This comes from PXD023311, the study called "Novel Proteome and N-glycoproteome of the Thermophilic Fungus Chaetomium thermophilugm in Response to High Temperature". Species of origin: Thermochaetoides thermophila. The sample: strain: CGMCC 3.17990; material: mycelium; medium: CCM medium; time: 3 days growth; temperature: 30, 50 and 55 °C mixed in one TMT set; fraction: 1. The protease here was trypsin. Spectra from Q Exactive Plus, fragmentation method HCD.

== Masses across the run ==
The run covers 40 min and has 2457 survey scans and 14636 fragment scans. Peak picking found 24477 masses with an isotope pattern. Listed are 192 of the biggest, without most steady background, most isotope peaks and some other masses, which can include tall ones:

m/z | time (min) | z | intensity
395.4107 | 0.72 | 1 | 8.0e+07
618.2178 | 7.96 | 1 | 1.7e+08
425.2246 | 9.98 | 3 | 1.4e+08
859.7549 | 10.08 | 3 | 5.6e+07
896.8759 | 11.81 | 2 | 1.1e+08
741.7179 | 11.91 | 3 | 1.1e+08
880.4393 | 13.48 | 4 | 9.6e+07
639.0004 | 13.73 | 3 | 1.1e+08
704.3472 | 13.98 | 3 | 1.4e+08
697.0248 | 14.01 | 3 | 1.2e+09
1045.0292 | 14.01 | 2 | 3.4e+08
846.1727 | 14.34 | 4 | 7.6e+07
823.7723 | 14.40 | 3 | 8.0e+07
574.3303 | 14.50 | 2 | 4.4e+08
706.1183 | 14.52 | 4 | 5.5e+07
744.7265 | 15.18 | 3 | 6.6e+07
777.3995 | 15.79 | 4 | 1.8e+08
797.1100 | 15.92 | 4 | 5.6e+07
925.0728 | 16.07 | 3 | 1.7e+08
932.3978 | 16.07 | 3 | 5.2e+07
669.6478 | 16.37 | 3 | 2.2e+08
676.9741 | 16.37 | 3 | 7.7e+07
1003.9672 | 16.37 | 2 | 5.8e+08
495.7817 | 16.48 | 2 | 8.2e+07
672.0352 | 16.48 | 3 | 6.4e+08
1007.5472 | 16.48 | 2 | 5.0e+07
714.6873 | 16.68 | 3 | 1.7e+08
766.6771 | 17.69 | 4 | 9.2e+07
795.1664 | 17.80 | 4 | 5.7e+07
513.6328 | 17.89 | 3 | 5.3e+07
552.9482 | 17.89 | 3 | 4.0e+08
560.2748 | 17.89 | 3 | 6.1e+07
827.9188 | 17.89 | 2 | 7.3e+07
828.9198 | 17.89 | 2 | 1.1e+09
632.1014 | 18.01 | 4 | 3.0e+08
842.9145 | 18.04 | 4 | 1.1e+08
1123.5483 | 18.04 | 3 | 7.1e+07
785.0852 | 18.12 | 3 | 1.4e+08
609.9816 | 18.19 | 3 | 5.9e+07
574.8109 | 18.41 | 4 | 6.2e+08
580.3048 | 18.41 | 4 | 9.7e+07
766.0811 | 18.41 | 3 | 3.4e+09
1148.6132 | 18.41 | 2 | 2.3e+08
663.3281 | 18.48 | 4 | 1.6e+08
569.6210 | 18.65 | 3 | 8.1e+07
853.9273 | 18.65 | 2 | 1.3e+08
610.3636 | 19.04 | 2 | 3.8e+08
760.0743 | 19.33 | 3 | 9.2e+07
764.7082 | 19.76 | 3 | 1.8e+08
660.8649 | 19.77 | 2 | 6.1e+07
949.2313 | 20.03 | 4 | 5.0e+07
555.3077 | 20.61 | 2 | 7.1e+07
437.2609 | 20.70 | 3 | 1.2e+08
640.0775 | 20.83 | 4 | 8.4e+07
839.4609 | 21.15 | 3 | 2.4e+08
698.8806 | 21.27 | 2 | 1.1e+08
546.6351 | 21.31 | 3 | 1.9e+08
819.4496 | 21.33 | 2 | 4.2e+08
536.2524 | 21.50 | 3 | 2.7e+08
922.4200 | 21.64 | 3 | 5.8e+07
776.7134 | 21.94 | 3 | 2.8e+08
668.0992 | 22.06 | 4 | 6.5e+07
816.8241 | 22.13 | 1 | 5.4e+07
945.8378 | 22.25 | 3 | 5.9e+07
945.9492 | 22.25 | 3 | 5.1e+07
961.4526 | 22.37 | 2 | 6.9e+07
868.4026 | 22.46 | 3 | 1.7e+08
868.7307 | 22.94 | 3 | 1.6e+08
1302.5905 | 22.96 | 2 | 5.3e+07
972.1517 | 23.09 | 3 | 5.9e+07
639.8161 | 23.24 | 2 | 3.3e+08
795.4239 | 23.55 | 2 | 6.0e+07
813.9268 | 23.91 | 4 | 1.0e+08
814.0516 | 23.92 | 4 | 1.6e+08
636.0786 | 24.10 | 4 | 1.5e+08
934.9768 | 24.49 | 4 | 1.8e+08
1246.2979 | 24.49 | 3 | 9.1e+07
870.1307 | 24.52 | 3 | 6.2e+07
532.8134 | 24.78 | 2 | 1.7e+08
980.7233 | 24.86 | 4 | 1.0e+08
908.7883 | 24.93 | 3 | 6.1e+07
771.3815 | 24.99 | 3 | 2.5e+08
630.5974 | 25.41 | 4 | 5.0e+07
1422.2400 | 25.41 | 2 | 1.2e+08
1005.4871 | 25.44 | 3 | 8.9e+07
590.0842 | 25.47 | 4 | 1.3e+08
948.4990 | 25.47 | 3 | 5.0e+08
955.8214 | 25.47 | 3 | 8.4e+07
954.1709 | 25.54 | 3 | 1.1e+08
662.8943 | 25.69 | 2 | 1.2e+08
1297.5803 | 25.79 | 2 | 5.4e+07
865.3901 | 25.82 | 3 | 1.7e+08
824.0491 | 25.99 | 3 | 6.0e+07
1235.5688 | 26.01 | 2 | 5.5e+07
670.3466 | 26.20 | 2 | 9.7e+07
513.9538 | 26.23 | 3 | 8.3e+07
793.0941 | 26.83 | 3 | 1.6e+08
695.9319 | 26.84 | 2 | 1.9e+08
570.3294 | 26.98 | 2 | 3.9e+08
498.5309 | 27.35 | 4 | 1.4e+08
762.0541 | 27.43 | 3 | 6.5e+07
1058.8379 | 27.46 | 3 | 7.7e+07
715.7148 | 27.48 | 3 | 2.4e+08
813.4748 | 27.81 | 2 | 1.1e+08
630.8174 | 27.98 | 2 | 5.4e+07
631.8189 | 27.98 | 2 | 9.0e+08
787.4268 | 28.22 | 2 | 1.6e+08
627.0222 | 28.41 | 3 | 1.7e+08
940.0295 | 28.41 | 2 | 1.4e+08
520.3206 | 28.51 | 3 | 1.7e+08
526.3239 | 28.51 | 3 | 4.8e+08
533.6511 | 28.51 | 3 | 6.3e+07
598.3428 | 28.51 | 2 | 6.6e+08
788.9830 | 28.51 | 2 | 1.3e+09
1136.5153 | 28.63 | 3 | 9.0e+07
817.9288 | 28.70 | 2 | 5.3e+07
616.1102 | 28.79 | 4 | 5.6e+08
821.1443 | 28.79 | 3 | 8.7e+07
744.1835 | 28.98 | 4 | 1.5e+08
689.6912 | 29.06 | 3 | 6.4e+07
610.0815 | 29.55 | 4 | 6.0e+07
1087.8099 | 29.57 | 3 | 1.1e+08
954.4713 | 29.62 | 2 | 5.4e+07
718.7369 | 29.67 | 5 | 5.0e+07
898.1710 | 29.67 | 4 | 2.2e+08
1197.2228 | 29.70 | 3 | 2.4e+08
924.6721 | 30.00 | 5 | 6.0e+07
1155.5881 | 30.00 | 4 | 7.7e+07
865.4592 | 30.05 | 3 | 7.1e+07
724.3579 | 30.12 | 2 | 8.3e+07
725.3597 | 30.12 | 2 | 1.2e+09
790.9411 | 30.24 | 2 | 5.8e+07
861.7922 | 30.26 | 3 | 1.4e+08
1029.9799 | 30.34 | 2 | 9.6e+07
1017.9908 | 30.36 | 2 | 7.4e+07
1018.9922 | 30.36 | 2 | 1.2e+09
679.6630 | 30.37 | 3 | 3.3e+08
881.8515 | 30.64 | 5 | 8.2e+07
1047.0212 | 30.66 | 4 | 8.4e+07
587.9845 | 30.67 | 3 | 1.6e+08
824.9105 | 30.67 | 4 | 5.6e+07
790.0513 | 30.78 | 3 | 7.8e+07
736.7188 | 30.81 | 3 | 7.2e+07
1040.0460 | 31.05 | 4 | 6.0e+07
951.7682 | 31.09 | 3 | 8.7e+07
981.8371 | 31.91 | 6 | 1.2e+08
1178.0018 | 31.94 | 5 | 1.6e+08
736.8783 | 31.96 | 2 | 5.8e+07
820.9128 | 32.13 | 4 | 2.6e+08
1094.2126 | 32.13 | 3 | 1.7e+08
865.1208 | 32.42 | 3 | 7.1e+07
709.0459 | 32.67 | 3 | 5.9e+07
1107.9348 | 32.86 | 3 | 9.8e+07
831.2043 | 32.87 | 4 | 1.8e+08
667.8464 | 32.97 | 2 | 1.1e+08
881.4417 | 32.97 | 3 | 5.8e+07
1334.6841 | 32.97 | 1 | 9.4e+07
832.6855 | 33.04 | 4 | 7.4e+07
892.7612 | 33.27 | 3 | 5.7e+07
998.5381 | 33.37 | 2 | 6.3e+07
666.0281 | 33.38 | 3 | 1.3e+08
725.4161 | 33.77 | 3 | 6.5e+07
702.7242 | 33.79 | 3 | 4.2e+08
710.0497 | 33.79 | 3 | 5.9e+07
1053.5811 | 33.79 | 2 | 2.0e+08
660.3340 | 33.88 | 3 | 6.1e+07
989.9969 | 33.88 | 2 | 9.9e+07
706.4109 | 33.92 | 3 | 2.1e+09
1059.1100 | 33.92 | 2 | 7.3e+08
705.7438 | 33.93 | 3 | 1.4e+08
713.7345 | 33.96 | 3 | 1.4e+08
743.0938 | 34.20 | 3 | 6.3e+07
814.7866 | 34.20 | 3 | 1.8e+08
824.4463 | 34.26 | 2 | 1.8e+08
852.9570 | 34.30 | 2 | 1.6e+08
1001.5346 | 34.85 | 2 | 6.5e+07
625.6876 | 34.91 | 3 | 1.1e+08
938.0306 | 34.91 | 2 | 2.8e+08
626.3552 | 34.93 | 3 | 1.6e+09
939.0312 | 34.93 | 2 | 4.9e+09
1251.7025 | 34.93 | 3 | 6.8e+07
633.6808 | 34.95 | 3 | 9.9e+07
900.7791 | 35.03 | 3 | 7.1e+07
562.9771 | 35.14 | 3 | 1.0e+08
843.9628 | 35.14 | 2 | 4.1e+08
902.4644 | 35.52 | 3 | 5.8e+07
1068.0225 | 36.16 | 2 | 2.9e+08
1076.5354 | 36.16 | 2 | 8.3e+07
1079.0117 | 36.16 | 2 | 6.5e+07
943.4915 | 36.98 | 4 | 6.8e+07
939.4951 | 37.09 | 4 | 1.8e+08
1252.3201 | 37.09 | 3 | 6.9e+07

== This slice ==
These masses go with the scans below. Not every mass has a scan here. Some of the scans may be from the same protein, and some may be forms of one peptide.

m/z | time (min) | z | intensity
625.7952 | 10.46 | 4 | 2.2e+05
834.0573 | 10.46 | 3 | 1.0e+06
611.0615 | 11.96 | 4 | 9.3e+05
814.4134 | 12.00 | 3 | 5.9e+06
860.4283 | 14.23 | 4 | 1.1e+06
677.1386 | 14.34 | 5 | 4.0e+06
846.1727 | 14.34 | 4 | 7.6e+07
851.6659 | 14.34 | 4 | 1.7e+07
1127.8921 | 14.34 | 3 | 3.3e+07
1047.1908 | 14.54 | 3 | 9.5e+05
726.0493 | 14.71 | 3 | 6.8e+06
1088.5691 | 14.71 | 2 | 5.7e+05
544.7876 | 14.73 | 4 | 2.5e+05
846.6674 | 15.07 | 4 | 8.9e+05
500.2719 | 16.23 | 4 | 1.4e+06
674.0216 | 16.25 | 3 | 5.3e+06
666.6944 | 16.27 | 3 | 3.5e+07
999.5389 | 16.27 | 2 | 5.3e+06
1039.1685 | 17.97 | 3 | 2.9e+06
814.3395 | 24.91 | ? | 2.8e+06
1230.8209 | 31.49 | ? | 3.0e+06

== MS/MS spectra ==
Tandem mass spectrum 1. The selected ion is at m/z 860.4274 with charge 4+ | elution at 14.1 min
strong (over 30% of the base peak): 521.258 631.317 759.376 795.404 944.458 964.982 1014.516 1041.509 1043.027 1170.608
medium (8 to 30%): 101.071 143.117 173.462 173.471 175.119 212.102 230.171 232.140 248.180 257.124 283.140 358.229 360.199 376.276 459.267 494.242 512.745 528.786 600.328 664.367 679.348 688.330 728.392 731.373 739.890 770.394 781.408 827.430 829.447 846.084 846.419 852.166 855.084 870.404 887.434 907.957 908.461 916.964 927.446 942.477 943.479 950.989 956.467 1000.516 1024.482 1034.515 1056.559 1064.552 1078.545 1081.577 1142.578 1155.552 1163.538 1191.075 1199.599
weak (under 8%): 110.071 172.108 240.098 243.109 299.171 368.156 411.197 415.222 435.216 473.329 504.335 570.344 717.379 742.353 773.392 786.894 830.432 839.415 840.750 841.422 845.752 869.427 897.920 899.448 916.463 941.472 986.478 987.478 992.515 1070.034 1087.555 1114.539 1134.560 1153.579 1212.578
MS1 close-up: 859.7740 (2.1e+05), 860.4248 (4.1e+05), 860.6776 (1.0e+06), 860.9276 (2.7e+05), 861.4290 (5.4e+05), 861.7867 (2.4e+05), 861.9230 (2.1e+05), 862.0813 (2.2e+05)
Fragment ions: [(175.119, "y_1 +R"), (232.140, "y_2 +G"), (360.199, "y_3 +Q"), (459.267, "y_4 +V"), (631.317, "y_6 +GD"), (759.376, "y_7 +Q"), (887.434, "y_8 +Q"), (944.458, "y_9 +G"), (1041.509, "y_10 +P"), (521.258, "y_10++"), (1155.552, "y_11 +N"), (358.229, "b_1 +(+229.16)-Q"), (600.328, "b_3 +NQ"), (728.392, "b_4 +Q"), (943.479, "b_6 +TN"), (1056.559, "b_7 +L"), (1170.608, "b_8 +N"), (731.373, "b_10++ +PH(+57.02)"), (795.404, "b_11++ +Q"), (907.957, "b_13++ +PQ"), (964.982, "b_14++ +N"), (1014.516, "b_15++ +V"), (1043.027, "b_16++ +G"), (1078.545, "b_17++ +A"), (1142.578, "b_18++ +Q"), (1199.599, "b_19++ +N"), (742.353, "y_7-NH3"), (869.427, "y_8-H2O"), (870.404, "y_8-NH3"), (435.216, "y_8-H2O++"), (1024.482, "y_10-NH3"), (512.745, "y_10-NH3++"), (1153.579, "b_8-NH3"), (786.894, "b_11-NH3++"), (899.448, "b_13-NH3++"), (956.467, "b_14-NH3++"), (1034.515, "b_16-NH3++"), (1070.034, "b_17-NH3++"), (1191.075, "b_19-NH3++"), (212.102, "int(NP)"), (243.109, "int(NQ)"), (257.124, "int(QQ)"), (283.140, "int(PGQ)"), (411.197, "int(AQNP)"), (101.071, "immonium Q"), (110.071, "immonium H"), (230.171, "whole tag"), (908.461, "b_13++ isotope")]
Ranked matches:
  (+229.16)-QNQQTNLNPH(+57.02)QPQNVGAQNPGQQGDVQGR, more likely than not, 75%

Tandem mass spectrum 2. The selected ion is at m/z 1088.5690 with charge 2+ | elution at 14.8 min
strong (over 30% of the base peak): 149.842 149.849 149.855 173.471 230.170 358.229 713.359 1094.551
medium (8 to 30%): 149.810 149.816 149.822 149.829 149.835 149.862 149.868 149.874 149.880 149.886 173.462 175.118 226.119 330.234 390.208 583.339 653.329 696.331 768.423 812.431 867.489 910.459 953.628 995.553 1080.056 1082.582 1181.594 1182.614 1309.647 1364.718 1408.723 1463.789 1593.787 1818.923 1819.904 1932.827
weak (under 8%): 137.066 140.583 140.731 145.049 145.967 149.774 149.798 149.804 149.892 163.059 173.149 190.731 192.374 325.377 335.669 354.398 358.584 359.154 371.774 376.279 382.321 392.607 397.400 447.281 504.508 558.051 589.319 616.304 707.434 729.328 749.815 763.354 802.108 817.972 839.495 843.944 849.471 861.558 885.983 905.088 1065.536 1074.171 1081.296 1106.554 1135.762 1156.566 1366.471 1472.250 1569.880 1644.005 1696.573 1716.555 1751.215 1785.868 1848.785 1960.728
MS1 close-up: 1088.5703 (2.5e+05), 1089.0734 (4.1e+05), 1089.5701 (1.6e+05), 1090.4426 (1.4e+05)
Fragment ions: [(175.118, "y_1 +R"), (390.208, "y_3 +SQ"), (616.304, "y_5 +PE"), (713.359, "y_6 +P"), (812.431, "y_7 +V"), (1094.551, "y_10 +PGQ"), (1181.594, "y_11 +S"), (1309.647, "y_12 +Q"), (1408.723, "y_13 +V"), (1593.787, "y_15 +GQ"), (1818.923, "y_17 +PQ"), (358.229, "b_1 +(+229.16)-Q"), (583.339, "b_3 +PQ"), (768.423, "b_5 +GQ"), (867.489, "b_6 +V"), (995.553, "b_7 +Q"), (1082.582, "b_8 +S"), (1364.718, "b_11 +PGQ"), (1463.789, "b_12 +V"), (696.331, "y_6-NH3"), (849.471, "b_6-H2O"), (1065.536, "b_8-NH3"), (330.234, "a_1"), (839.495, "a_6"), (1080.056, "p-NH3++"), (230.170, "whole tag")]
Ranked matches:
  (+229.16)-QPQGQVQSPGQVPPESQR, almost certain, 99%

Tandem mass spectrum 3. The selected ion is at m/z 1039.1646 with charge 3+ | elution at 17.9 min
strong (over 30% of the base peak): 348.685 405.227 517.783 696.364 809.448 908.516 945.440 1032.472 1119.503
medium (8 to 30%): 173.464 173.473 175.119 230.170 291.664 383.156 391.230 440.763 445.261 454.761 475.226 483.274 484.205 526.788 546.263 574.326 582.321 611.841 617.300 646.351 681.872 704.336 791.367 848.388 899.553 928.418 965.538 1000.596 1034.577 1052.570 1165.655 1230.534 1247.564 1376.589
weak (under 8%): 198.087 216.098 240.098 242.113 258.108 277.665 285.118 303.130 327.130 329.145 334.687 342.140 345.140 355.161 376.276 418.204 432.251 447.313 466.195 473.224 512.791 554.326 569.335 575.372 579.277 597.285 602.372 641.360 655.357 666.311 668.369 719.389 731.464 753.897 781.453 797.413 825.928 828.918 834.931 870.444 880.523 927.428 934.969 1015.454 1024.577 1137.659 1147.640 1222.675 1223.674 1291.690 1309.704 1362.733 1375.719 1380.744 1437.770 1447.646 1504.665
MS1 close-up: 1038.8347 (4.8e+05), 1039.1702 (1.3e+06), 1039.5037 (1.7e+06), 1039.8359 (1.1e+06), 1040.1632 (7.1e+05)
Fragment ions: [(175.119, "y_1 +R"), (418.204, "y_4 +GGE"), (475.226, "y_5 +G"), (546.263, "y_6 +A"), (617.300, "y_7 +A"), (704.336, "y_8 +S"), (791.367, "y_9 +S"), (848.388, "y_10 +G"), (945.440, "y_11 +P"), (473.224, "y_11++"), (1032.472, "y_12 +S"), (1119.503, "y_13 +S"), (1247.564, "y_14 +Q"), (1447.646, "y_16 +AE"), (1504.665, "y_17 +G"), (445.261, "b_2 +(+229.16)-SQ"), (582.321, "b_3 +H"), (291.664, "b_3++"), (696.364, "b_4 +N"), (348.685, "b_4++"), (809.448, "b_5 +L"), (405.227, "b_5++"), (908.516, "b_6 +V"), (454.761, "b_6++"), (965.538, "b_7 +G"), (483.274, "b_7++"), (1052.570, "b_8 +S"), (526.788, "b_8++"), (1165.655, "b_9 +I"), (1222.675, "b_10 +G"), (611.841, "b_10++"), (1309.704, "b_11 +S"), (655.357, "b_11++"), (1380.744, "b_12 +A"), (1437.770, "b_13 +G"), (719.389, "b_13++"), (834.931, "b_16++ +SSG"), (870.444, "b_17++ +A"), (934.969, "b_18++ +E"), (927.428, "y_11-H2O"), (928.418, "y_11-NH3"), (1015.454, "y_12-NH3"), (1230.534, "y_14-NH3"), (517.783, "b_8-H2O++"), (1147.640, "b_9-H2O"), (574.326, "b_9-H2O++"), (1291.690, "b_11-H2O"), (646.351, "b_11-H2O++"), (1362.733, "b_12-H2O"), (681.872, "b_12-H2O++"), (753.897, "b_14-H2O++"), (797.413, "b_15-H2O++"), (825.928, "b_16-H2O++"), (554.326, "a_3"), (668.369, "a_4"), (781.453, "a_5"), (880.523, "a_6"), (1024.577, "a_8"), (1137.659, "a_9"), (198.087, "int(QS-H2O)"), (216.098, "int(QS)"), (240.098, "int(EQ-H2O)"), (242.113, "int(SPG)"), (258.108, "int(EQ)"), (285.118, "int(QSS-H2O)"), (303.130, "int(QSS)"), (327.130, "int(EQS-H2O)"), (329.145, "int(AEQ)"), (345.140, "int(EQS)"), (230.170, "whole tag"), (1223.674, "b_10 isotope")]
Ranked matches:
  (+229.16)-SQHNLVGSIGSAGSSGAEQSSPGSSAAGGGER, almost certain, 99%

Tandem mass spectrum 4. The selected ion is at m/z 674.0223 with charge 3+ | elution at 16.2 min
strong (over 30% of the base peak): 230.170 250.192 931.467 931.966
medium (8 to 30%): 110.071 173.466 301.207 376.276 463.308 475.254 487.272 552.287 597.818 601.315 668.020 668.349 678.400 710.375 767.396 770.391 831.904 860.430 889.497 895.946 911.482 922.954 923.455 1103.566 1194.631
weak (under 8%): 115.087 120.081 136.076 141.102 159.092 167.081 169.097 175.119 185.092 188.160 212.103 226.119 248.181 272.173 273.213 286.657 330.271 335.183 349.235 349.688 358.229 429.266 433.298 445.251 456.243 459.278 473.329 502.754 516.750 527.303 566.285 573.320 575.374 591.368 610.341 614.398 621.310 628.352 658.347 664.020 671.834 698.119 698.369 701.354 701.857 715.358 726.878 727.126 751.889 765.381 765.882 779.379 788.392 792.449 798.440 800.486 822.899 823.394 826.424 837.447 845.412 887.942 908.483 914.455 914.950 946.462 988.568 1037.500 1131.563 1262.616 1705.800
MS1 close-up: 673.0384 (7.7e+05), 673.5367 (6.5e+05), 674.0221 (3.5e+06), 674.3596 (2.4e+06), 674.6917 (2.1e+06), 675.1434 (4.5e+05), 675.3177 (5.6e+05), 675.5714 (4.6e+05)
Fragment ions: no assignments
Ranked matches: no reliable match

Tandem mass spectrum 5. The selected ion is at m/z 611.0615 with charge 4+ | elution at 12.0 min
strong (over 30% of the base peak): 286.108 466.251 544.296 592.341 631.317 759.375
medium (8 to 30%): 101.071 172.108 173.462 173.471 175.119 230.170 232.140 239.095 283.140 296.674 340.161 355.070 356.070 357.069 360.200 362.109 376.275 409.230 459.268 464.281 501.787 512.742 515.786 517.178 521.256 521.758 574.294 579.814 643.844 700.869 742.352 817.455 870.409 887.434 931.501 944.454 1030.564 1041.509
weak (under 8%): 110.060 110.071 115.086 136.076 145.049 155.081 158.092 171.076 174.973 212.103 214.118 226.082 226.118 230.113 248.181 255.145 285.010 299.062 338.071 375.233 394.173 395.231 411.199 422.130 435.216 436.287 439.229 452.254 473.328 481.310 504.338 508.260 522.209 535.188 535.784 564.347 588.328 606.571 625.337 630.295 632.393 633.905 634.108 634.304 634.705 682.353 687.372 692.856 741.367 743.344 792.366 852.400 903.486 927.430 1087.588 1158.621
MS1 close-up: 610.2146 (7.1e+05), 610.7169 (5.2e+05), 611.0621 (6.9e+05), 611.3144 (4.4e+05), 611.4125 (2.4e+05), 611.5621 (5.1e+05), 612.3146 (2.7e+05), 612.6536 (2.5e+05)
Fragment ions: [(175.119, "y_1 +R"), (232.140, "y_2 +G"), (360.200, "y_3 +Q"), (459.268, "y_4 +V"), (574.294, "y_5 +D"), (631.317, "y_6 +G"), (759.375, "y_7 +Q"), (887.434, "y_8 +Q"), (944.454, "y_9 +G"), (1041.509, "y_10 +P"), (521.256, "y_10++"), (464.281, "b_2 +(+229.16)-PH"), (592.341, "b_3 +Q"), (296.674, "b_3++"), (817.455, "b_5 +PQ"), (409.230, "b_5++"), (931.501, "b_6 +N"), (466.251, "b_6++"), (1030.564, "b_7 +V"), (515.786, "b_7++"), (1087.588, "b_8 +G"), (544.296, "b_8++"), (1158.621, "b_9 +A"), (579.814, "b_9++"), (643.844, "b_10++ +Q"), (700.869, "b_11++ +N"), (158.092, "y_1-NH3"), (741.367, "y_7-H2O"), (742.352, "y_7-NH3"), (870.409, "y_8-NH3"), (435.216, "y_8-H2O++"), (927.430, "y_9-NH3"), (512.742, "y_10-NH3++"), (535.784, "b_8-NH3++"), (436.287, "a_2"), (564.347, "a_3"), (155.081, "int(PG)"), (212.103, "int(NP)"), (214.118, "int(NV)"), (226.118, "int(QP)"), (283.140, "int(PGQ)"), (340.161, "int(PQN)"), (411.199, "int(AQNP)"), (439.229, "int(PQNV)"), (101.071, "immonium Q"), (110.071, "immonium H"), (230.170, "whole tag"), (521.758, "y_10++ isotope")]
Ranked matches:
  (+229.16)-PHQPQNVGAQNPGQQGDVQGR, almost certain, 99%

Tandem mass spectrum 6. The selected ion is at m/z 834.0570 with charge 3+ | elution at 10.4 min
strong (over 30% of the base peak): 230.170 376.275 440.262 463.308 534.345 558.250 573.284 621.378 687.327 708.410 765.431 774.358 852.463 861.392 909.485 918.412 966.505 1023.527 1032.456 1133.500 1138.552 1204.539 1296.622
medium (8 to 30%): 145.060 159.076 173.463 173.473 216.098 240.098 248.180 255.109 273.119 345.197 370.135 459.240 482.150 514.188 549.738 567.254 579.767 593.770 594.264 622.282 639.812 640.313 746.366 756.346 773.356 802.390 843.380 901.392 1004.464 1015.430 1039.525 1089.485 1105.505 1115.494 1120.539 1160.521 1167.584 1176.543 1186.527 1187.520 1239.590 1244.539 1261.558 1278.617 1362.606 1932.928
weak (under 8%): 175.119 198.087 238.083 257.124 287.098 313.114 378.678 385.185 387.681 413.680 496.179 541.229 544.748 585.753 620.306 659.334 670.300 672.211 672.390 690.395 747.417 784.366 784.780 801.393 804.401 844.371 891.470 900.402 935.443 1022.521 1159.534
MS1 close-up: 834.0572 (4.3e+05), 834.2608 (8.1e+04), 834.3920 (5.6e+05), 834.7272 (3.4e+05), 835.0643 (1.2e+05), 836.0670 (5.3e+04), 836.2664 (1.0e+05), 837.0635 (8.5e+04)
Fragment ions: [(376.275, "y_1 +K(+229.16)"), (463.308, "y_2 +S"), (534.345, "y_3 +A"), (621.378, "y_4 +S"), (708.410, "y_5 +S"), (765.431, "y_6 +G"), (852.463, "y_7 +S"), (909.485, "y_8 +G"), (966.505, "y_9 +G"), (1023.527, "y_10 +G"), (1138.552, "y_11 +N(+0.98)"), (1239.590, "y_12 +T"), (620.306, "y_12++"), (1296.622, "y_13 +G"), (345.197, "b_1 +(+229.16)-D"), (459.240, "b_2 +N"), (573.284, "b_3 +N"), (687.327, "b_4 +N"), (774.358, "b_5 +S"), (861.392, "b_6 +S"), (918.412, "b_7 +G"), (1032.456, "b_8 +N"), (1133.500, "b_9 +T"), (1204.539, "b_10 +A"), (1261.558, "b_11 +G"), (1362.606, "b_12 +T"), (690.395, "y_5-H2O"), (747.417, "y_6-H2O"), (891.470, "y_8-H2O"), (1120.539, "y_11-H2O"), (1278.617, "y_13-H2O"), (639.812, "y_13-H2O++"), (670.300, "b_4-NH3"), (756.346, "b_5-H2O"), (843.380, "b_6-H2O"), (844.371, "b_6-NH3"), (900.402, "b_7-H2O"), (901.392, "b_7-NH3"), (1015.430, "b_8-NH3"), (1115.494, "b_9-H2O"), (1186.527, "b_10-H2O"), (1187.520, "b_10-NH3"), (1244.539, "b_11-NH3"), (659.334, "a_4"), (746.366, "a_5"), (1004.464, "a_8"), (1105.505, "a_9"), (1176.543, "a_10"), (145.060, "int(SG)"), (159.076, "int(GT)"), (198.087, "int(NT-H2O)"), (216.098, "int(NT)"), (255.109, "int(GNT-H2O)"), (273.119, "int(GNT)"), (287.098, "int(N(+0.98)GGG)"), (230.170, "whole tag"), (640.313, "y_13-H2O++ isotope")]
Ranked matches:
  (+229.16)-DNNNSSGNTAGTN(+0.98)GGGSGSSASK(+229.16), almost certain, 98%

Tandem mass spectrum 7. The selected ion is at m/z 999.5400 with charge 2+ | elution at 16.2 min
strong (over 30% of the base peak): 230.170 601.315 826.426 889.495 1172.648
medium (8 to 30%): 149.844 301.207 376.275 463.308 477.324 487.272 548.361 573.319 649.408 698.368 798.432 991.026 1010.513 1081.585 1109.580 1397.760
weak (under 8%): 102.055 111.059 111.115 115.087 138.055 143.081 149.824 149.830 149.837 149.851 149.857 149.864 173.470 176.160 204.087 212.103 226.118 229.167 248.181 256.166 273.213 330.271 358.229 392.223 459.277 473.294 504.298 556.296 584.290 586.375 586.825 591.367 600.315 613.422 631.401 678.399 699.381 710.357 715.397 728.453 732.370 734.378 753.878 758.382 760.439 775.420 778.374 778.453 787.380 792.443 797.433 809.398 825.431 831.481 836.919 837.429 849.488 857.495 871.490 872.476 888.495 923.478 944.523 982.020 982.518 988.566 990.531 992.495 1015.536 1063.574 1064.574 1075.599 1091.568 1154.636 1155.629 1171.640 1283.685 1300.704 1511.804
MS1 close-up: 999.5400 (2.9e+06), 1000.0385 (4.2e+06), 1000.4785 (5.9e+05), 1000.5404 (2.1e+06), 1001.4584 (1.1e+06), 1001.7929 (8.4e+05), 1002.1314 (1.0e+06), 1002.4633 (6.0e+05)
Fragment ions: [(376.275, "y_1 +K(+229.16)"), (463.308, "y_2 +S"), (591.367, "y_3 +Q"), (678.399, "y_4 +S"), (792.443, "y_5 +N"), (889.495, "y_6 +P"), (988.566, "y_7 +V"), (1075.599, "y_8 +S"), (1172.648, "y_9 +P"), (586.825, "y_9++"), (1300.704, "y_10 +Q"), (1397.760, "y_11 +P"), (699.381, "y_11++"), (1511.804, "y_12 +N"), (301.207, "b_1 +(+229.16)-A"), (358.229, "b_2 +G"), (487.272, "b_3 +E"), (601.315, "b_4 +N"), (698.368, "b_5 +P"), (826.426, "b_6 +Q"), (923.478, "b_7 +P"), (1010.513, "b_8 +S"), (1109.580, "b_9 +V"), (775.420, "y_5-NH3"), (871.490, "y_6-H2O"), (872.476, "y_6-NH3"), (1154.636, "y_9-H2O"), (1155.629, "y_9-NH3"), (1283.685, "y_10-NH3"), (584.290, "b_4-NH3"), (809.398, "b_6-NH3"), (992.495, "b_8-H2O"), (1091.568, "b_9-H2O"), (273.213, "a_1"), (459.277, "a_3"), (573.319, "a_4"), (798.432, "a_6"), (982.518, "a_8"), (1081.585, "a_9"), (990.531, "p-H2O++"), (991.026, "p-NH3++"), (212.103, "int(NP)"), (226.118, "int(PQ)"), (102.055, "immonium E"), (230.170, "whole tag")]
Ranked matches:
  (+229.16)-AGENPQPSVPNSQSK(+229.16), almost certain, 99%

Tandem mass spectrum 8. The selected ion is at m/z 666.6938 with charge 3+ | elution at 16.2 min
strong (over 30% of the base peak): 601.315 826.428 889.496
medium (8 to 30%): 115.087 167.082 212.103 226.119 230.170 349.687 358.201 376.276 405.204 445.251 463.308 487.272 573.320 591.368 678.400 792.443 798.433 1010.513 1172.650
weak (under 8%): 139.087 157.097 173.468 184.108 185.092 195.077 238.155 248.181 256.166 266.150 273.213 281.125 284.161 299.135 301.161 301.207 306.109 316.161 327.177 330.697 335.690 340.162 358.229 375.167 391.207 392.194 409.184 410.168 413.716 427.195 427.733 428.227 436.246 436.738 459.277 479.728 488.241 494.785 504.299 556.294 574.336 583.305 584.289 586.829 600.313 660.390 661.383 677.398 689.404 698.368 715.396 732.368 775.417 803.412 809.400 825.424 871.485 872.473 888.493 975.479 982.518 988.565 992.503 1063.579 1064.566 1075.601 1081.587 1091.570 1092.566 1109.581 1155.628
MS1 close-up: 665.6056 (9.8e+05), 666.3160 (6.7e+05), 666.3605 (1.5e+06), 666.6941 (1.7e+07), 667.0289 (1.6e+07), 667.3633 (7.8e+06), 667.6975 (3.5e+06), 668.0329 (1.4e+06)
The same neutral mass as scan 7, at another charge and at about the same time. Recurring here: that scan's y_3, y_4, y_5, y_6, y_7, y_8, y_9 and y_9++.
Fragment ions: [(376.276, "y_1 +K(+229.16)"), (463.308, "y_2 +S"), (591.368, "y_3 +Q"), (678.400, "y_4 +S"), (792.443, "y_5 +N"), (889.496, "y_6 +P"), (445.251, "y_6++"), (988.565, "y_7 +V"), (494.785, "y_7++"), (1075.601, "y_8 +S"), (1172.650, "y_9 +P"), (586.829, "y_9++"), (301.207, "b_1 +(+229.16)-A"), (358.229, "b_2 +G"), (487.272, "b_3 +E"), (601.315, "b_4 +N"), (698.368, "b_5 +P"), (826.428, "b_6 +Q"), (1010.513, "b_8 +PS"), (1109.581, "b_9 +V"), (574.336, "y_3-NH3"), (660.390, "y_4-H2O"), (330.697, "y_4-H2O++"), (775.417, "y_5-NH3"), (871.485, "y_6-H2O"), (872.473, "y_6-NH3"), (436.246, "y_6-H2O++"), (436.738, "y_6-NH3++"), (1155.628, "y_9-NH3"), (583.305, "b_4-H2O"), (584.289, "b_4-NH3"), (809.400, "b_6-NH3"), (992.503, "b_8-H2O"), (1091.570, "b_9-H2O"), (273.213, "a_1"), (459.277, "a_3"), (573.320, "a_4"), (798.433, "a_6"), (982.518, "a_8"), (1081.587, "a_9"), (157.097, "int(PS-CO)"), (167.082, "int(PS-H2O)"), (184.108, "int(NP-CO)"), (185.092, "int(PS)"), (212.103, "int(NP)"), (226.119, "int(PQ)"), (266.150, "int(PSV-H2O)"), (281.125, "int(PNS-H2O)"), (284.161, "int(PSV)"), (299.135, "int(PNS)"), (340.162, "int(NPQ)"), (427.195, "int(PNSQ)"), (230.170, "whole tag"), (1092.566, "b_9-H2O isotope")]
Ranked matches:
  (+229.16)-AGENPQPSVPNSQSK(+229.16), almost certain, 99%

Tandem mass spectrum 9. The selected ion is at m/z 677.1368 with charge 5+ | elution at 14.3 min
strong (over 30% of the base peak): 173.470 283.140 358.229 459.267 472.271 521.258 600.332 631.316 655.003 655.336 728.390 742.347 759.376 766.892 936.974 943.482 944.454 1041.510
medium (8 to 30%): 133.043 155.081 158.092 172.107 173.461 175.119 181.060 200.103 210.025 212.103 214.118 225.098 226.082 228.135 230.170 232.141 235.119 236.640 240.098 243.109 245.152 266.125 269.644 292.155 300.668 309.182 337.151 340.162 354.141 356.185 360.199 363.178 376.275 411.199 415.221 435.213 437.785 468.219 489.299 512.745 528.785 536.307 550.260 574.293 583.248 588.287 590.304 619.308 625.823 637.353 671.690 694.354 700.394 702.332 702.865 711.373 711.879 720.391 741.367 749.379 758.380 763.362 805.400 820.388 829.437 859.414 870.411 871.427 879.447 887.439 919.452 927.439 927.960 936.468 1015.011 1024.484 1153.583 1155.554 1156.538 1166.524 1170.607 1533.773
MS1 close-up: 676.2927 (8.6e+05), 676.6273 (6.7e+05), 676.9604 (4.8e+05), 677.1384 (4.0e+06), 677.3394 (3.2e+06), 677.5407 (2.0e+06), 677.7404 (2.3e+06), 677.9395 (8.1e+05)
Relative to scan 5, the neutral mass is about 940.43 Da heavier. Shared peaks include scan 5's y_4, y_5, y_6, y_7, y_8, y_9, y_10 and y_10++. Shifted by that mass, divided by the ion's charge: scan 5's b_3++ to 766.892 (b_11++ here), b_5++ to 879.447 (b_13++ here), b_6++ to 936.468 (b_14++ here).
Fragment ions: [(175.119, "y_1 +R"), (232.141, "y_2 +G"), (360.199, "y_3 +Q"), (459.267, "y_4 +V"), (574.293, "y_5 +D"), (631.316, "y_6 +G"), (759.376, "y_7 +Q"), (887.439, "y_8 +Q"), (944.454, "y_9 +G"), (1041.510, "y_10 +P"), (521.258, "y_10++"), (1155.554, "y_11 +N"), (358.229, "b_1 +(+229.16)-Q"), (472.271, "b_2 +N"), (600.332, "b_3 +Q"), (728.390, "b_4 +Q"), (829.437, "b_5 +T"), (943.482, "b_6 +N"), (1170.607, "b_8 +LN"), (702.865, "b_10++ +PH"), (766.892, "b_11++ +Q"), (879.447, "b_13++ +PQ"), (936.468, "b_14++ +N"), (158.092, "y_1-NH3"), (741.367, "y_7-H2O"), (742.347, "y_7-NH3"), (870.411, "y_8-NH3"), (435.213, "y_8-H2O++"), (1024.484, "y_10-NH3"), (512.745, "y_10-NH3++"), (1153.583, "b_8-NH3"), (694.354, "b_10-NH3++"), (758.380, "b_11-NH3++"), (927.960, "b_14-NH3++"), (700.394, "a_4"), (155.081, "int(PG)"), (172.107, "int(AQ-CO)"), (200.103, "int(AQ)"), (212.103, "int(NP)"), (214.118, "int(NV)"), (228.135, "int(NL)"), (235.119, "int(PH)"), (243.109, "int(NQ)"), (266.125, "int(HQ)"), (283.140, "int(PGQ)"), (340.162, "int(PQN)"), (363.178, "int(PHQ)"), (411.199, "int(AQNP)"), (468.219, "int(QPQN)"), (583.248, "int(PGQQGD)"), (588.287, "int(PHQPQ)"), (702.332, "int(PHQPQN)"), (230.170, "whole tag")]
Ranked matches:
  (+229.16)-QNQQTNLNPHQPQNVGAQNPGQQGDVQGR, almost certain, 99%

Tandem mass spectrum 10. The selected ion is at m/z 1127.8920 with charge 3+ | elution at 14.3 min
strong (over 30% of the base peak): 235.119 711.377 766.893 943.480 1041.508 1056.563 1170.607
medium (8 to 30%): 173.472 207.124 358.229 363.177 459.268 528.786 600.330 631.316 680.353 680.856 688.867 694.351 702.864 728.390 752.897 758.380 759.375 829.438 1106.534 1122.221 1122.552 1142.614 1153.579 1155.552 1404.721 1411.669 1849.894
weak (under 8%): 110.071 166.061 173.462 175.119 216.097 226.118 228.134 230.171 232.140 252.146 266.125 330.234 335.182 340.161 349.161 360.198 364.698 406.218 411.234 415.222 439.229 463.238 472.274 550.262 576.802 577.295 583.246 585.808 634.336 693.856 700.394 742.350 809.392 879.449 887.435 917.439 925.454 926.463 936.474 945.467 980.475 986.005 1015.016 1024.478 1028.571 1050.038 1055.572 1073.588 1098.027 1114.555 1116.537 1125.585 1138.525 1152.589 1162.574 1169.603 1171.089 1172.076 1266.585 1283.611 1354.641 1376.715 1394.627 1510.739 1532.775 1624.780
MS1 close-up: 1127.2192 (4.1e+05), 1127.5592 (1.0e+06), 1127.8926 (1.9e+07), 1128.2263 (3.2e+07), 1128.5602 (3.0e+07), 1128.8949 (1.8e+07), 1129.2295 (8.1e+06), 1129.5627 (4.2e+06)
Same neutral mass as scan 9, in a different charge state and at about the same time. Recurring here: scan 9's y_2, y_3, y_4, y_6, y_7, y_8, y_10 and y_11.
Fragment ions: [(175.119, "y_1 +R"), (232.140, "y_2 +G"), (360.198, "y_3 +Q"), (459.268, "y_4 +V"), (631.316, "y_6 +GD"), (759.375, "y_7 +Q"), (887.435, "y_8 +Q"), (1041.508, "y_10 +PG"), (1155.552, "y_11 +N"), (1283.611, "y_12 +Q"), (1354.641, "y_13 +A"), (1411.669, "y_14 +G"), (1510.739, "y_15 +V"), (1624.780, "y_16 +N"), (1849.894, "y_18 +PQ"), (925.454, "y_18++"), (1106.534, "y_21++ +PHQ"), (358.229, "b_1 +(+229.16)-Q"), (472.274, "b_2 +N"), (600.330, "b_3 +Q"), (728.390, "b_4 +Q"), (829.438, "b_5 +T"), (943.480, "b_6 +N"), (1056.563, "b_7 +L"), (1170.607, "b_8 +N"), (1404.721, "b_10 +PH"), (702.864, "b_10++"), (1532.775, "b_11 +Q"), (766.893, "b_11++"), (879.449, "b_13++ +PQ"), (936.474, "b_14++ +N"), (986.005, "b_15++ +V"), (1050.038, "b_17++ +GA"), (1171.089, "b_19++ +QN"), (742.350, "y_7-NH3"), (1024.478, "y_10-NH3"), (1138.525, "y_11-NH3"), (1266.585, "y_12-NH3"), (980.475, "y_19-H2O++"), (1098.027, "y_21-NH3++"), (1152.589, "b_8-H2O"), (1153.579, "b_8-NH3"), (693.856, "b_10-H2O++"), (694.351, "b_10-NH3++"), (758.380, "b_11-NH3++"), (1162.574, "b_19-NH3++"), (330.234, "a_1"), (700.394, "a_4"), (1028.571, "a_7"), (1142.614, "a_8"), (1122.221, "p-NH3+++"), (207.124, "int(PH-CO)"), (216.097, "int(TN)"), (226.118, "int(QP)"), (228.134, "int(NL)"), (235.119, "int(PH)"), (266.125, "int(HQ)"), (340.161, "int(PQN)"), (349.161, "int(NPH)"), (363.177, "int(PHQ)"), (439.229, "int(NLNP)"), (583.246, "int(PGQQGD)"), (110.071, "immonium H"), (230.171, "whole tag"), (1122.552, "p-NH3+++ isotope")]
Ranked matches:
  (+229.16)-QNQQTNLNPHQPQNVGAQNPGQQGDVQGR, almost certain, 99%

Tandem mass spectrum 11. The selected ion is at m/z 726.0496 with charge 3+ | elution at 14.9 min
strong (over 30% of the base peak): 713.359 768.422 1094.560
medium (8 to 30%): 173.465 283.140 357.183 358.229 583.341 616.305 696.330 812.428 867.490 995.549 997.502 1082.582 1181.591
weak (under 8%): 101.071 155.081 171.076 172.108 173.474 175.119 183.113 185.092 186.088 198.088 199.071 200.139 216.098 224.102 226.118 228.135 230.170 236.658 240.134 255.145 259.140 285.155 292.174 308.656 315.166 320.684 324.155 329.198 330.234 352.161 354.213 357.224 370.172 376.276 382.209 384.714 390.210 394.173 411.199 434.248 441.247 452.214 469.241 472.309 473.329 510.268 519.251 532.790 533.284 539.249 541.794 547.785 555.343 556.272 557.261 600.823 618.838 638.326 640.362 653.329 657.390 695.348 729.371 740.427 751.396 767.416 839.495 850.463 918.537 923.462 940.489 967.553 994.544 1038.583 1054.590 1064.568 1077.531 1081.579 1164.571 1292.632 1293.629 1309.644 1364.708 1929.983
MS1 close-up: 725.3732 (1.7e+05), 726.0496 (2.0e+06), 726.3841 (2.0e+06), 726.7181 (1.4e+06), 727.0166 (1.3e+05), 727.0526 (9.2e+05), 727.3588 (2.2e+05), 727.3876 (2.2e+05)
The same neutral mass as scan 2, at another charge and at about the same time. Recurring here: scan 2's y_1, y_3, y_5, y_6, y_7, y_10, y_11 and y_12.
Fragment ions: [(175.119, "y_1 +R"), (390.210, "y_3 +SQ"), (519.251, "y_4 +E"), (616.305, "y_5 +P"), (308.656, "y_5++"), (713.359, "y_6 +P"), (357.183, "y_6++"), (812.428, "y_7 +V"), (940.489, "y_8 +Q"), (997.502, "y_9 +G"), (1094.560, "y_10 +P"), (547.785, "y_10++"), (1181.591, "y_11 +S"), (1309.644, "y_12 +Q"), (358.229, "b_1 +(+229.16)-Q"), (583.341, "b_3 +PQ"), (640.362, "b_4 +G"), (768.422, "b_5 +Q"), (867.490, "b_6 +V"), (995.549, "b_7 +Q"), (1082.582, "b_8 +S"), (1364.708, "b_11 +PGQ"), (695.348, "y_6-H2O"), (696.330, "y_6-NH3"), (923.462, "y_8-NH3"), (1077.531, "y_10-NH3"), (1164.571, "y_11-NH3"), (1292.632, "y_12-NH3"), (751.396, "b_5-NH3"), (850.463, "b_6-NH3"), (1064.568, "b_8-H2O"), (330.234, "a_1"), (555.343, "a_3"), (740.427, "a_5"), (839.495, "a_6"), (967.553, "a_7"), (1054.590, "a_8"), (155.081, "int(PG)"), (185.092, "int(SP)"), (186.088, "int(QG)"), (198.088, "int(QS-H2O)"), (200.139, "int(QV-CO)"), (216.098, "int(QS)"), (226.118, "int(PQ)"), (228.135, "int(QV)"), (283.140, "int(PQG)"), (285.155, "int(GQV)"), (315.166, "int(VQS)"), (324.155, "int(PPE)"), (370.172, "int(QSPG)"), (382.209, "int(PGQV)"), (411.199, "int(PQGQ)"), (510.268, "int(PQGQV)"), (539.249, "int(PPESQ)"), (638.326, "int(PQGQVQ)"), (101.071, "immonium Q"), (230.170, "whole tag"), (1293.629, "y_12-NH3 isotope")]
Ranked matches:
  (+229.16)-QPQGQVQSPGQVPPESQR, almost certain, 99%

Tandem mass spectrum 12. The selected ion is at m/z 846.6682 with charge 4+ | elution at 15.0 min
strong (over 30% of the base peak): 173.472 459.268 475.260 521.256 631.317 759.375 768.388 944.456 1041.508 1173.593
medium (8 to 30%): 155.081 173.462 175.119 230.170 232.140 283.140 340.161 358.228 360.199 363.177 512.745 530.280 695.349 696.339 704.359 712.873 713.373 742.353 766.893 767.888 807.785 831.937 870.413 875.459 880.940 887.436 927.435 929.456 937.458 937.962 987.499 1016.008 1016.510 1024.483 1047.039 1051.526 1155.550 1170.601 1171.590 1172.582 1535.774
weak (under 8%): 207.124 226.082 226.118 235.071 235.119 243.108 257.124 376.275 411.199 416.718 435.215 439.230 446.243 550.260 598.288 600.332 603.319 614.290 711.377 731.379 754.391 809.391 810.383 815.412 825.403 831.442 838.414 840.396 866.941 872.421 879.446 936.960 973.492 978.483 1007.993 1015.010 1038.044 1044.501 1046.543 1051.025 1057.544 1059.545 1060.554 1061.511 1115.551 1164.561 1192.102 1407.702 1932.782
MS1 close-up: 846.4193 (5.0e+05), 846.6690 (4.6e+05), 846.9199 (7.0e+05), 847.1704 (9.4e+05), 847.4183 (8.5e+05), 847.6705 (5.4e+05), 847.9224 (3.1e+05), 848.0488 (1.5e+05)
Fragment ions: [(175.119, "y_1 +R"), (232.140, "y_2 +G"), (360.199, "y_3 +Q"), (459.268, "y_4 +V"), (631.317, "y_6 +GD"), (759.375, "y_7 +Q"), (887.436, "y_8 +Q"), (944.456, "y_9 +G"), (1041.508, "y_10 +P"), (521.256, "y_10++"), (1155.550, "y_11 +N"), (358.228, "b_1 +(+229.16)-Q"), (600.332, "b_3 +NQ"), (1170.601, "b_8"), (766.893, "b_11++ +PHQ"), (815.412, "b_12++ +P"), (879.446, "b_13++ +Q"), (936.960, "b_14++ +N(+0.98)"), (1015.010, "b_16++ +VG"), (614.290, "y_6-NH3"), (742.353, "y_7-NH3"), (870.413, "y_8-NH3"), (435.215, "y_8-H2O++"), (927.435, "y_9-NH3"), (1024.483, "y_10-NH3"), (512.745, "y_10-NH3++"), (155.081, "int(PG)"), (207.124, "int(PH-CO)"), (226.118, "int(QP)"), (235.119, "int(PH)"), (243.108, "int(NQ)"), (257.124, "int(QQ)"), (283.140, "int(PGQ)"), (340.161, "int(QNP)"), (363.177, "int(PHQ)"), (411.199, "int(AQNP)"), (439.230, "int(NLNP)"), (230.170, "whole tag"), (937.458, "b_14++ isotope")]
Ranked matches:
  (+229.16)-QNQQTNLNPHQPQN(+0.98)VGAQNPGQQGDVQGR as its M+1 isotope, highly likely, 85%

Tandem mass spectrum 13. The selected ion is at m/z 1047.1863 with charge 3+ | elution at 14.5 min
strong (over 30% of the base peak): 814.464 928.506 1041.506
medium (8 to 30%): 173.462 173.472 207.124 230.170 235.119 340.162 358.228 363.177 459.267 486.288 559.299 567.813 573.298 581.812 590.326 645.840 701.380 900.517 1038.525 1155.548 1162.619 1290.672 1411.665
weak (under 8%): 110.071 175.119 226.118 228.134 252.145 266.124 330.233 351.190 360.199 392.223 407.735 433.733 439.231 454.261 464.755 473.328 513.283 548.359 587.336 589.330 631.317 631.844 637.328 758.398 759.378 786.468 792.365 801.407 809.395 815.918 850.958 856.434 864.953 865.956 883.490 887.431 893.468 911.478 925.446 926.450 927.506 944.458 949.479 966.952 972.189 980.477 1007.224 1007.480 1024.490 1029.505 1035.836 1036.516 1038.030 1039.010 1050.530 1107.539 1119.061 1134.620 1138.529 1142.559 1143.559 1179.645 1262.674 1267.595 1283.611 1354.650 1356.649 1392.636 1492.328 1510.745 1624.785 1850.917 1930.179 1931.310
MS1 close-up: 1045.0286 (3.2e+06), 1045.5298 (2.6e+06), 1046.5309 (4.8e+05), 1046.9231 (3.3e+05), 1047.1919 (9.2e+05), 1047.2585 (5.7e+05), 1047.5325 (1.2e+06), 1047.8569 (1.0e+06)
Against scan 9, this peptide measures about 242.11 Da lighter. The peaks in common include scan 9's y_3, y_4, y_6, y_7, y_8, y_9, y_10 and y_11. Shifted by that mass, divided by the ion's charge: that scan's b_4 to 486.288 (b_2 here), b_5 to 587.336 (b_3 here), b_6 to 701.380 (b_4 here), b_8 to 928.506 (b_6 here), b_10++ to 581.812 (b_8++ here).
Fragment ions: [(175.119, "y_1 +R"), (360.199, "y_3 +QG"), (459.267, "y_4 +V"), (631.317, "y_6 +GD"), (759.378, "y_7 +Q"), (887.431, "y_8 +Q"), (944.458, "y_9 +G"), (1041.506, "y_10 +P"), (1155.548, "y_11 +N"), (1283.611, "y_12 +Q"), (1354.650, "y_13 +A"), (1411.665, "y_14 +G"), (1510.745, "y_15 +V"), (1624.785, "y_16 +N"), (925.446, "y_18++ +PQ"), (358.228, "b_1 +(+229.16)-Q"), (486.288, "b_2 +Q"), (587.336, "b_3 +T"), (701.380, "b_4 +N"), (814.464, "b_5 +L"), (928.506, "b_6 +N"), (1162.619, "b_8 +PH"), (581.812, "b_8++"), (1290.672, "b_9 +Q"), (645.840, "b_9++"), (758.398, "b_11++ +PQ"), (864.953, "b_13++ +NV"), (893.468, "b_14++ +G"), (926.450, "y_9-H2O"), (1024.490, "y_10-NH3"), (1138.529, "y_11-NH3"), (980.477, "y_19-H2O++"), (911.478, "b_6-NH3"), (573.298, "b_8-NH3++"), (637.328, "b_9-NH3++"), (856.434, "b_13-NH3++"), (330.233, "a_1"), (786.468, "a_5"), (900.517, "a_6"), (1134.620, "a_8"), (1262.674, "a_9"), (207.124, "int(PH-CO)"), (226.118, "int(QP)"), (228.134, "int(NL)"), (235.119, "int(PH)"), (266.124, "int(HQ)"), (340.162, "int(PQN)"), (363.177, "int(PHQ)"), (439.231, "int(NLNP)"), (110.071, "immonium H"), (230.170, "whole tag")]
Ranked matches:
  (+229.16)-QQTNLNPHQPQNVGAQNPGQQGDVQGR, almost certain, 99%

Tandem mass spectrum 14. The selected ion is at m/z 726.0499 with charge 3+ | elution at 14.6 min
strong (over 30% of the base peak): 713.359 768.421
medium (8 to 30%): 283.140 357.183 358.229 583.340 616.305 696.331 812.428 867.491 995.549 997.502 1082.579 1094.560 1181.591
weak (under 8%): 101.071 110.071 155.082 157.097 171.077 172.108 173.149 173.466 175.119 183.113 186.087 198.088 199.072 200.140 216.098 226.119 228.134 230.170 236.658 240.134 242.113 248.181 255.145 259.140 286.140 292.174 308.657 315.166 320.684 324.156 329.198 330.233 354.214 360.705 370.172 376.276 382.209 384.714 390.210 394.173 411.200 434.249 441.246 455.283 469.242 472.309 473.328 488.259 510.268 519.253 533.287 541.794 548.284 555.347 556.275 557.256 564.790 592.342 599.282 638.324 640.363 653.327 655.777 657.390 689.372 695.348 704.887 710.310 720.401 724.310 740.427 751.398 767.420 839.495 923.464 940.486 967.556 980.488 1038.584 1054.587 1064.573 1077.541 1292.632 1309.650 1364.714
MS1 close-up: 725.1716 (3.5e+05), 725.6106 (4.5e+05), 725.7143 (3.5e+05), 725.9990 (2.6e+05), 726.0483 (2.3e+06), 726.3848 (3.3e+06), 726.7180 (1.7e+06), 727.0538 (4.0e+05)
Same precursor as scan 11 and at about the same time. Recurring here: that scan's y_6, y_6++, y_7, y_8, y_9, y_10, y_11 and y_12.
Fragment ions: [(175.119, "y_1 +R"), (390.210, "y_3 +SQ"), (519.253, "y_4 +E"), (616.305, "y_5 +P"), (308.657, "y_5++"), (713.359, "y_6 +P"), (357.183, "y_6++"), (812.428, "y_7 +V"), (940.486, "y_8 +Q"), (997.502, "y_9 +G"), (1094.560, "y_10 +P"), (1181.591, "y_11 +S"), (1309.650, "y_12 +Q"), (358.229, "b_1 +(+229.16)-Q"), (455.283, "b_2 +P"), (583.340, "b_3 +Q"), (640.363, "b_4 +G"), (768.421, "b_5 +Q"), (867.491, "b_6 +V"), (995.549, "b_7 +Q"), (1082.579, "b_8 +S"), (1364.714, "b_11 +PGQ"), (599.282, "y_5-NH3"), (695.348, "y_6-H2O"), (696.331, "y_6-NH3"), (923.464, "y_8-NH3"), (980.488, "y_9-NH3"), (1077.541, "y_10-NH3"), (1292.632, "y_12-NH3"), (751.398, "b_5-NH3"), (1064.573, "b_8-H2O"), (330.233, "a_1"), (555.347, "a_3"), (740.427, "a_5"), (839.495, "a_6"), (967.556, "a_7"), (1054.587, "a_8"), (155.082, "int(PG)"), (186.087, "int(QG)"), (198.088, "int(QS-H2O)"), (200.140, "int(QV-CO)"), (216.098, "int(QS)"), (226.119, "int(PQ)"), (228.134, "int(QV)"), (242.113, "int(SPG)"), (283.140, "int(PQG)"), (315.166, "int(VQS)"), (324.156, "int(PPE)"), (370.172, "int(QSPG)"), (382.209, "int(PGQV)"), (411.200, "int(PQGQ)"), (510.268, "int(PQGQV)"), (638.324, "int(PQGQVQ)"), (101.071, "immonium Q"), (230.170, "whole tag")]
Ranked matches:
  (+229.16)-QPQGQVQSPGQVPPESQR, almost certain, 99%

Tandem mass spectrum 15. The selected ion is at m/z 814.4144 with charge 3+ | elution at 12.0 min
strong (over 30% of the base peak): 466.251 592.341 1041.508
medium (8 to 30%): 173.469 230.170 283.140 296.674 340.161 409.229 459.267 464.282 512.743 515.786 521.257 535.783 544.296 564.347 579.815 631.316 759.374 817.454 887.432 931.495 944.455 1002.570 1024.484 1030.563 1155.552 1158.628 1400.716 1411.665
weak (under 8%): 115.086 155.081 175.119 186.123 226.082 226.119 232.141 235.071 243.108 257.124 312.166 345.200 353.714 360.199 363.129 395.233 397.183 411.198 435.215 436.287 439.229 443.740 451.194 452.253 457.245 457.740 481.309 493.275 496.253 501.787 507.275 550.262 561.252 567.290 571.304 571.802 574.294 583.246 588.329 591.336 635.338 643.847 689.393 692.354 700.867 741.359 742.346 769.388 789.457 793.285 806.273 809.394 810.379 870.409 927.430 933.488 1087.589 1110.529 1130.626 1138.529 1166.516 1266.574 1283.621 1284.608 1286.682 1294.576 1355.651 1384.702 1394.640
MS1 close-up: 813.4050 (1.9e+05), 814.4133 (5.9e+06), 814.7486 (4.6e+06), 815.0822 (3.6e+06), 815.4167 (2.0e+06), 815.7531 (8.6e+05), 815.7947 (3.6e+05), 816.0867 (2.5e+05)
The same neutral mass as scan 5, at another charge and at about the same time. Recurring here: that scan's y_4, y_5, y_6, y_7, y_8, y_9, y_10 and y_10++.
Fragment ions: [(175.119, "y_1 +R"), (232.141, "y_2 +G"), (360.199, "y_3 +Q"), (459.267, "y_4 +V"), (574.294, "y_5 +D"), (631.316, "y_6 +G"), (759.374, "y_7 +Q"), (887.432, "y_8 +Q"), (944.455, "y_9 +G"), (1041.508, "y_10 +P"), (521.257, "y_10++"), (1155.552, "y_11 +N"), (1411.665, "y_14 +GAQ"), (464.282, "b_2 +(+229.16)-PH"), (592.341, "b_3 +Q"), (296.674, "b_3++"), (689.393, "b_4 +P"), (345.200, "b_4++"), (817.454, "b_5 +Q"), (409.229, "b_5++"), (931.495, "b_6 +N"), (466.251, "b_6++"), (1030.563, "b_7 +V"), (515.786, "b_7++"), (1087.589, "b_8 +G"), (544.296, "b_8++"), (1158.628, "b_9 +A"), (579.815, "b_9++"), (1286.682, "b_10 +Q"), (643.847, "b_10++"), (1400.716, "b_11 +N"), (700.867, "b_11++"), (741.359, "y_7-H2O"), (742.346, "y_7-NH3"), (870.409, "y_8-NH3"), (435.215, "y_8-H2O++"), (927.430, "y_9-NH3"), (1024.484, "y_10-NH3"), (512.743, "y_10-NH3++"), (1138.529, "y_11-NH3"), (1266.574, "y_12-NH3"), (1394.640, "y_14-NH3"), (457.245, "b_6-H2O++"), (457.740, "b_6-NH3++"), (507.275, "b_7-NH3++"), (535.783, "b_8-NH3++"), (571.304, "b_9-NH3++"), (692.354, "b_11-NH3++"), (769.388, "b_13-NH3++"), (436.287, "a_2"), (564.347, "a_3"), (789.457, "a_5"), (1002.570, "a_7"), (1130.626, "a_9"), (155.081, "int(PG)"), (226.119, "int(QP)"), (243.108, "int(QN)"), (257.124, "int(QQ)"), (283.140, "int(PGQ)"), (340.161, "int(PQN)"), (397.183, "int(QNPG)"), (411.198, "int(AQNP)"), (439.229, "int(PQNV)"), (496.253, "int(PQNVG)"), (567.290, "int(PQNVGA)"), (583.246, "int(PGQQGD)"), (230.170, "whole tag"), (571.802, "b_9-NH3++ isotope")]
Ranked matches:
  (+229.16)-PHQPQNVGAQNPGQQGDVQGR, almost certain, 99%

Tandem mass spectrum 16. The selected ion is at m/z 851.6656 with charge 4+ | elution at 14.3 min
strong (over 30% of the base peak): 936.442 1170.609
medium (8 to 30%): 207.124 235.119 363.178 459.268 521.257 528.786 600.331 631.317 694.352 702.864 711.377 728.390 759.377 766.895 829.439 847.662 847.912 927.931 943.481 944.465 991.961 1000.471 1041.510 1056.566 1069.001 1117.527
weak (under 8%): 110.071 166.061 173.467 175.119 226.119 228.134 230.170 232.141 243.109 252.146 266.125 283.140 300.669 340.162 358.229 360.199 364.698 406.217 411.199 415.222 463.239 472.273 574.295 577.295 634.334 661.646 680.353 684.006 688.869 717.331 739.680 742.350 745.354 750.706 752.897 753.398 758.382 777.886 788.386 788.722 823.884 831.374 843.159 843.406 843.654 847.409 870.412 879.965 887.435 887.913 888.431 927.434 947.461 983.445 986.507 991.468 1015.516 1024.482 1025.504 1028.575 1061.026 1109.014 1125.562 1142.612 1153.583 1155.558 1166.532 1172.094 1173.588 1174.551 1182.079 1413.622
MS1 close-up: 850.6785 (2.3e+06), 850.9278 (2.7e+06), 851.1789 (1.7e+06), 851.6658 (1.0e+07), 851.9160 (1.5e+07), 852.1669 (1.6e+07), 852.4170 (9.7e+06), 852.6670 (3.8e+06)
Fragment ions: no assignments
Ranked matches: no reliable match

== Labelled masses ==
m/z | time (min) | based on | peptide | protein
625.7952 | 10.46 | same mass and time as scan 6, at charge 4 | (+229.16)-DNNNSSGNTAGTN(+0.98)GGGSGSSASK(+229.16) | EFM4
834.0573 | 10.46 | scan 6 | (+229.16)-DNNNSSGNTAGTN(+0.98)GGGSGSSASK(+229.16) | EFM4
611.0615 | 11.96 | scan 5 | (+229.16)-PHQPQNVGAQNPGQQGDVQGR | EFM4
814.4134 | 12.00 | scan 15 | (+229.16)-PHQPQNVGAQNPGQQGDVQGR | EFM4
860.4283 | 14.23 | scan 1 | (+229.16)-QNQQTNLNPH(+57.02)QPQNVGAQNPGQQGDVQGR (uncertain) | EFM4, if the peptide is right
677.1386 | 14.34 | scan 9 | (+229.16)-QNQQTNLNPHQPQNVGAQNPGQQGDVQGR | EFM4
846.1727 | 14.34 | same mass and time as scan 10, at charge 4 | (+229.16)-QNQQTNLNPHQPQNVGAQNPGQQGDVQGR | EFM4
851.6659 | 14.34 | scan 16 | unknown | -
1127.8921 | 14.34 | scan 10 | (+229.16)-QNQQTNLNPHQPQNVGAQNPGQQGDVQGR | EFM4
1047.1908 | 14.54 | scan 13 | (+229.16)-QQTNLNPHQPQNVGAQNPGQQGDVQGR | EFM4
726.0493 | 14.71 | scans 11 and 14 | (+229.16)-QPQGQVQSPGQVPPESQR | EFM4
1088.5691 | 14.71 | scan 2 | (+229.16)-QPQGQVQSPGQVPPESQR | EFM4
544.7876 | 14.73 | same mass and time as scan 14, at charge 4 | (+229.16)-QPQGQVQSPGQVPPESQR | EFM4
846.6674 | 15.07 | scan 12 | (+229.16)-QNQQTNLNPHQPQN(+0.98)VGAQNPGQQGDVQGR as its M+1 isotope | EFM4
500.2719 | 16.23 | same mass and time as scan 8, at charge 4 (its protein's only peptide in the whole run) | (+229.16)-AGENPQPSVPNSQSK(+229.16) | Uracil catabolism protein (G0S764) (rests on one peptide)
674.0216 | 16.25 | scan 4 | unknown | -
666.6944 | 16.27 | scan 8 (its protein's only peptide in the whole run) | (+229.16)-AGENPQPSVPNSQSK(+229.16) | Uracil catabolism protein (G0S764) (rests on one peptide)
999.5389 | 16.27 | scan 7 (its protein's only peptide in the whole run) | (+229.16)-AGENPQPSVPNSQSK(+229.16) | Uracil catabolism protein (G0S764) (rests on one peptide)
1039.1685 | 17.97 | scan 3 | (+229.16)-SQHNLVGSIGSAGSSGAEQSSPGSSAAGGGER | EFM4
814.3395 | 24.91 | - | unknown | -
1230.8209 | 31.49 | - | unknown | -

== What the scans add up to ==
- Scans 2, 3, 5, 6, 9, 10, 11, 12, 13, 14 and 15: 6 peptides of Protein-lysine N-methyltransferase EFM4 (EFM4, G0S6J0, Chaetomium thermophilum). These scans cover residues 14-45, 408-425, 568-596 and 911-933 of its 1237 residues. Scan 1 may belong here too.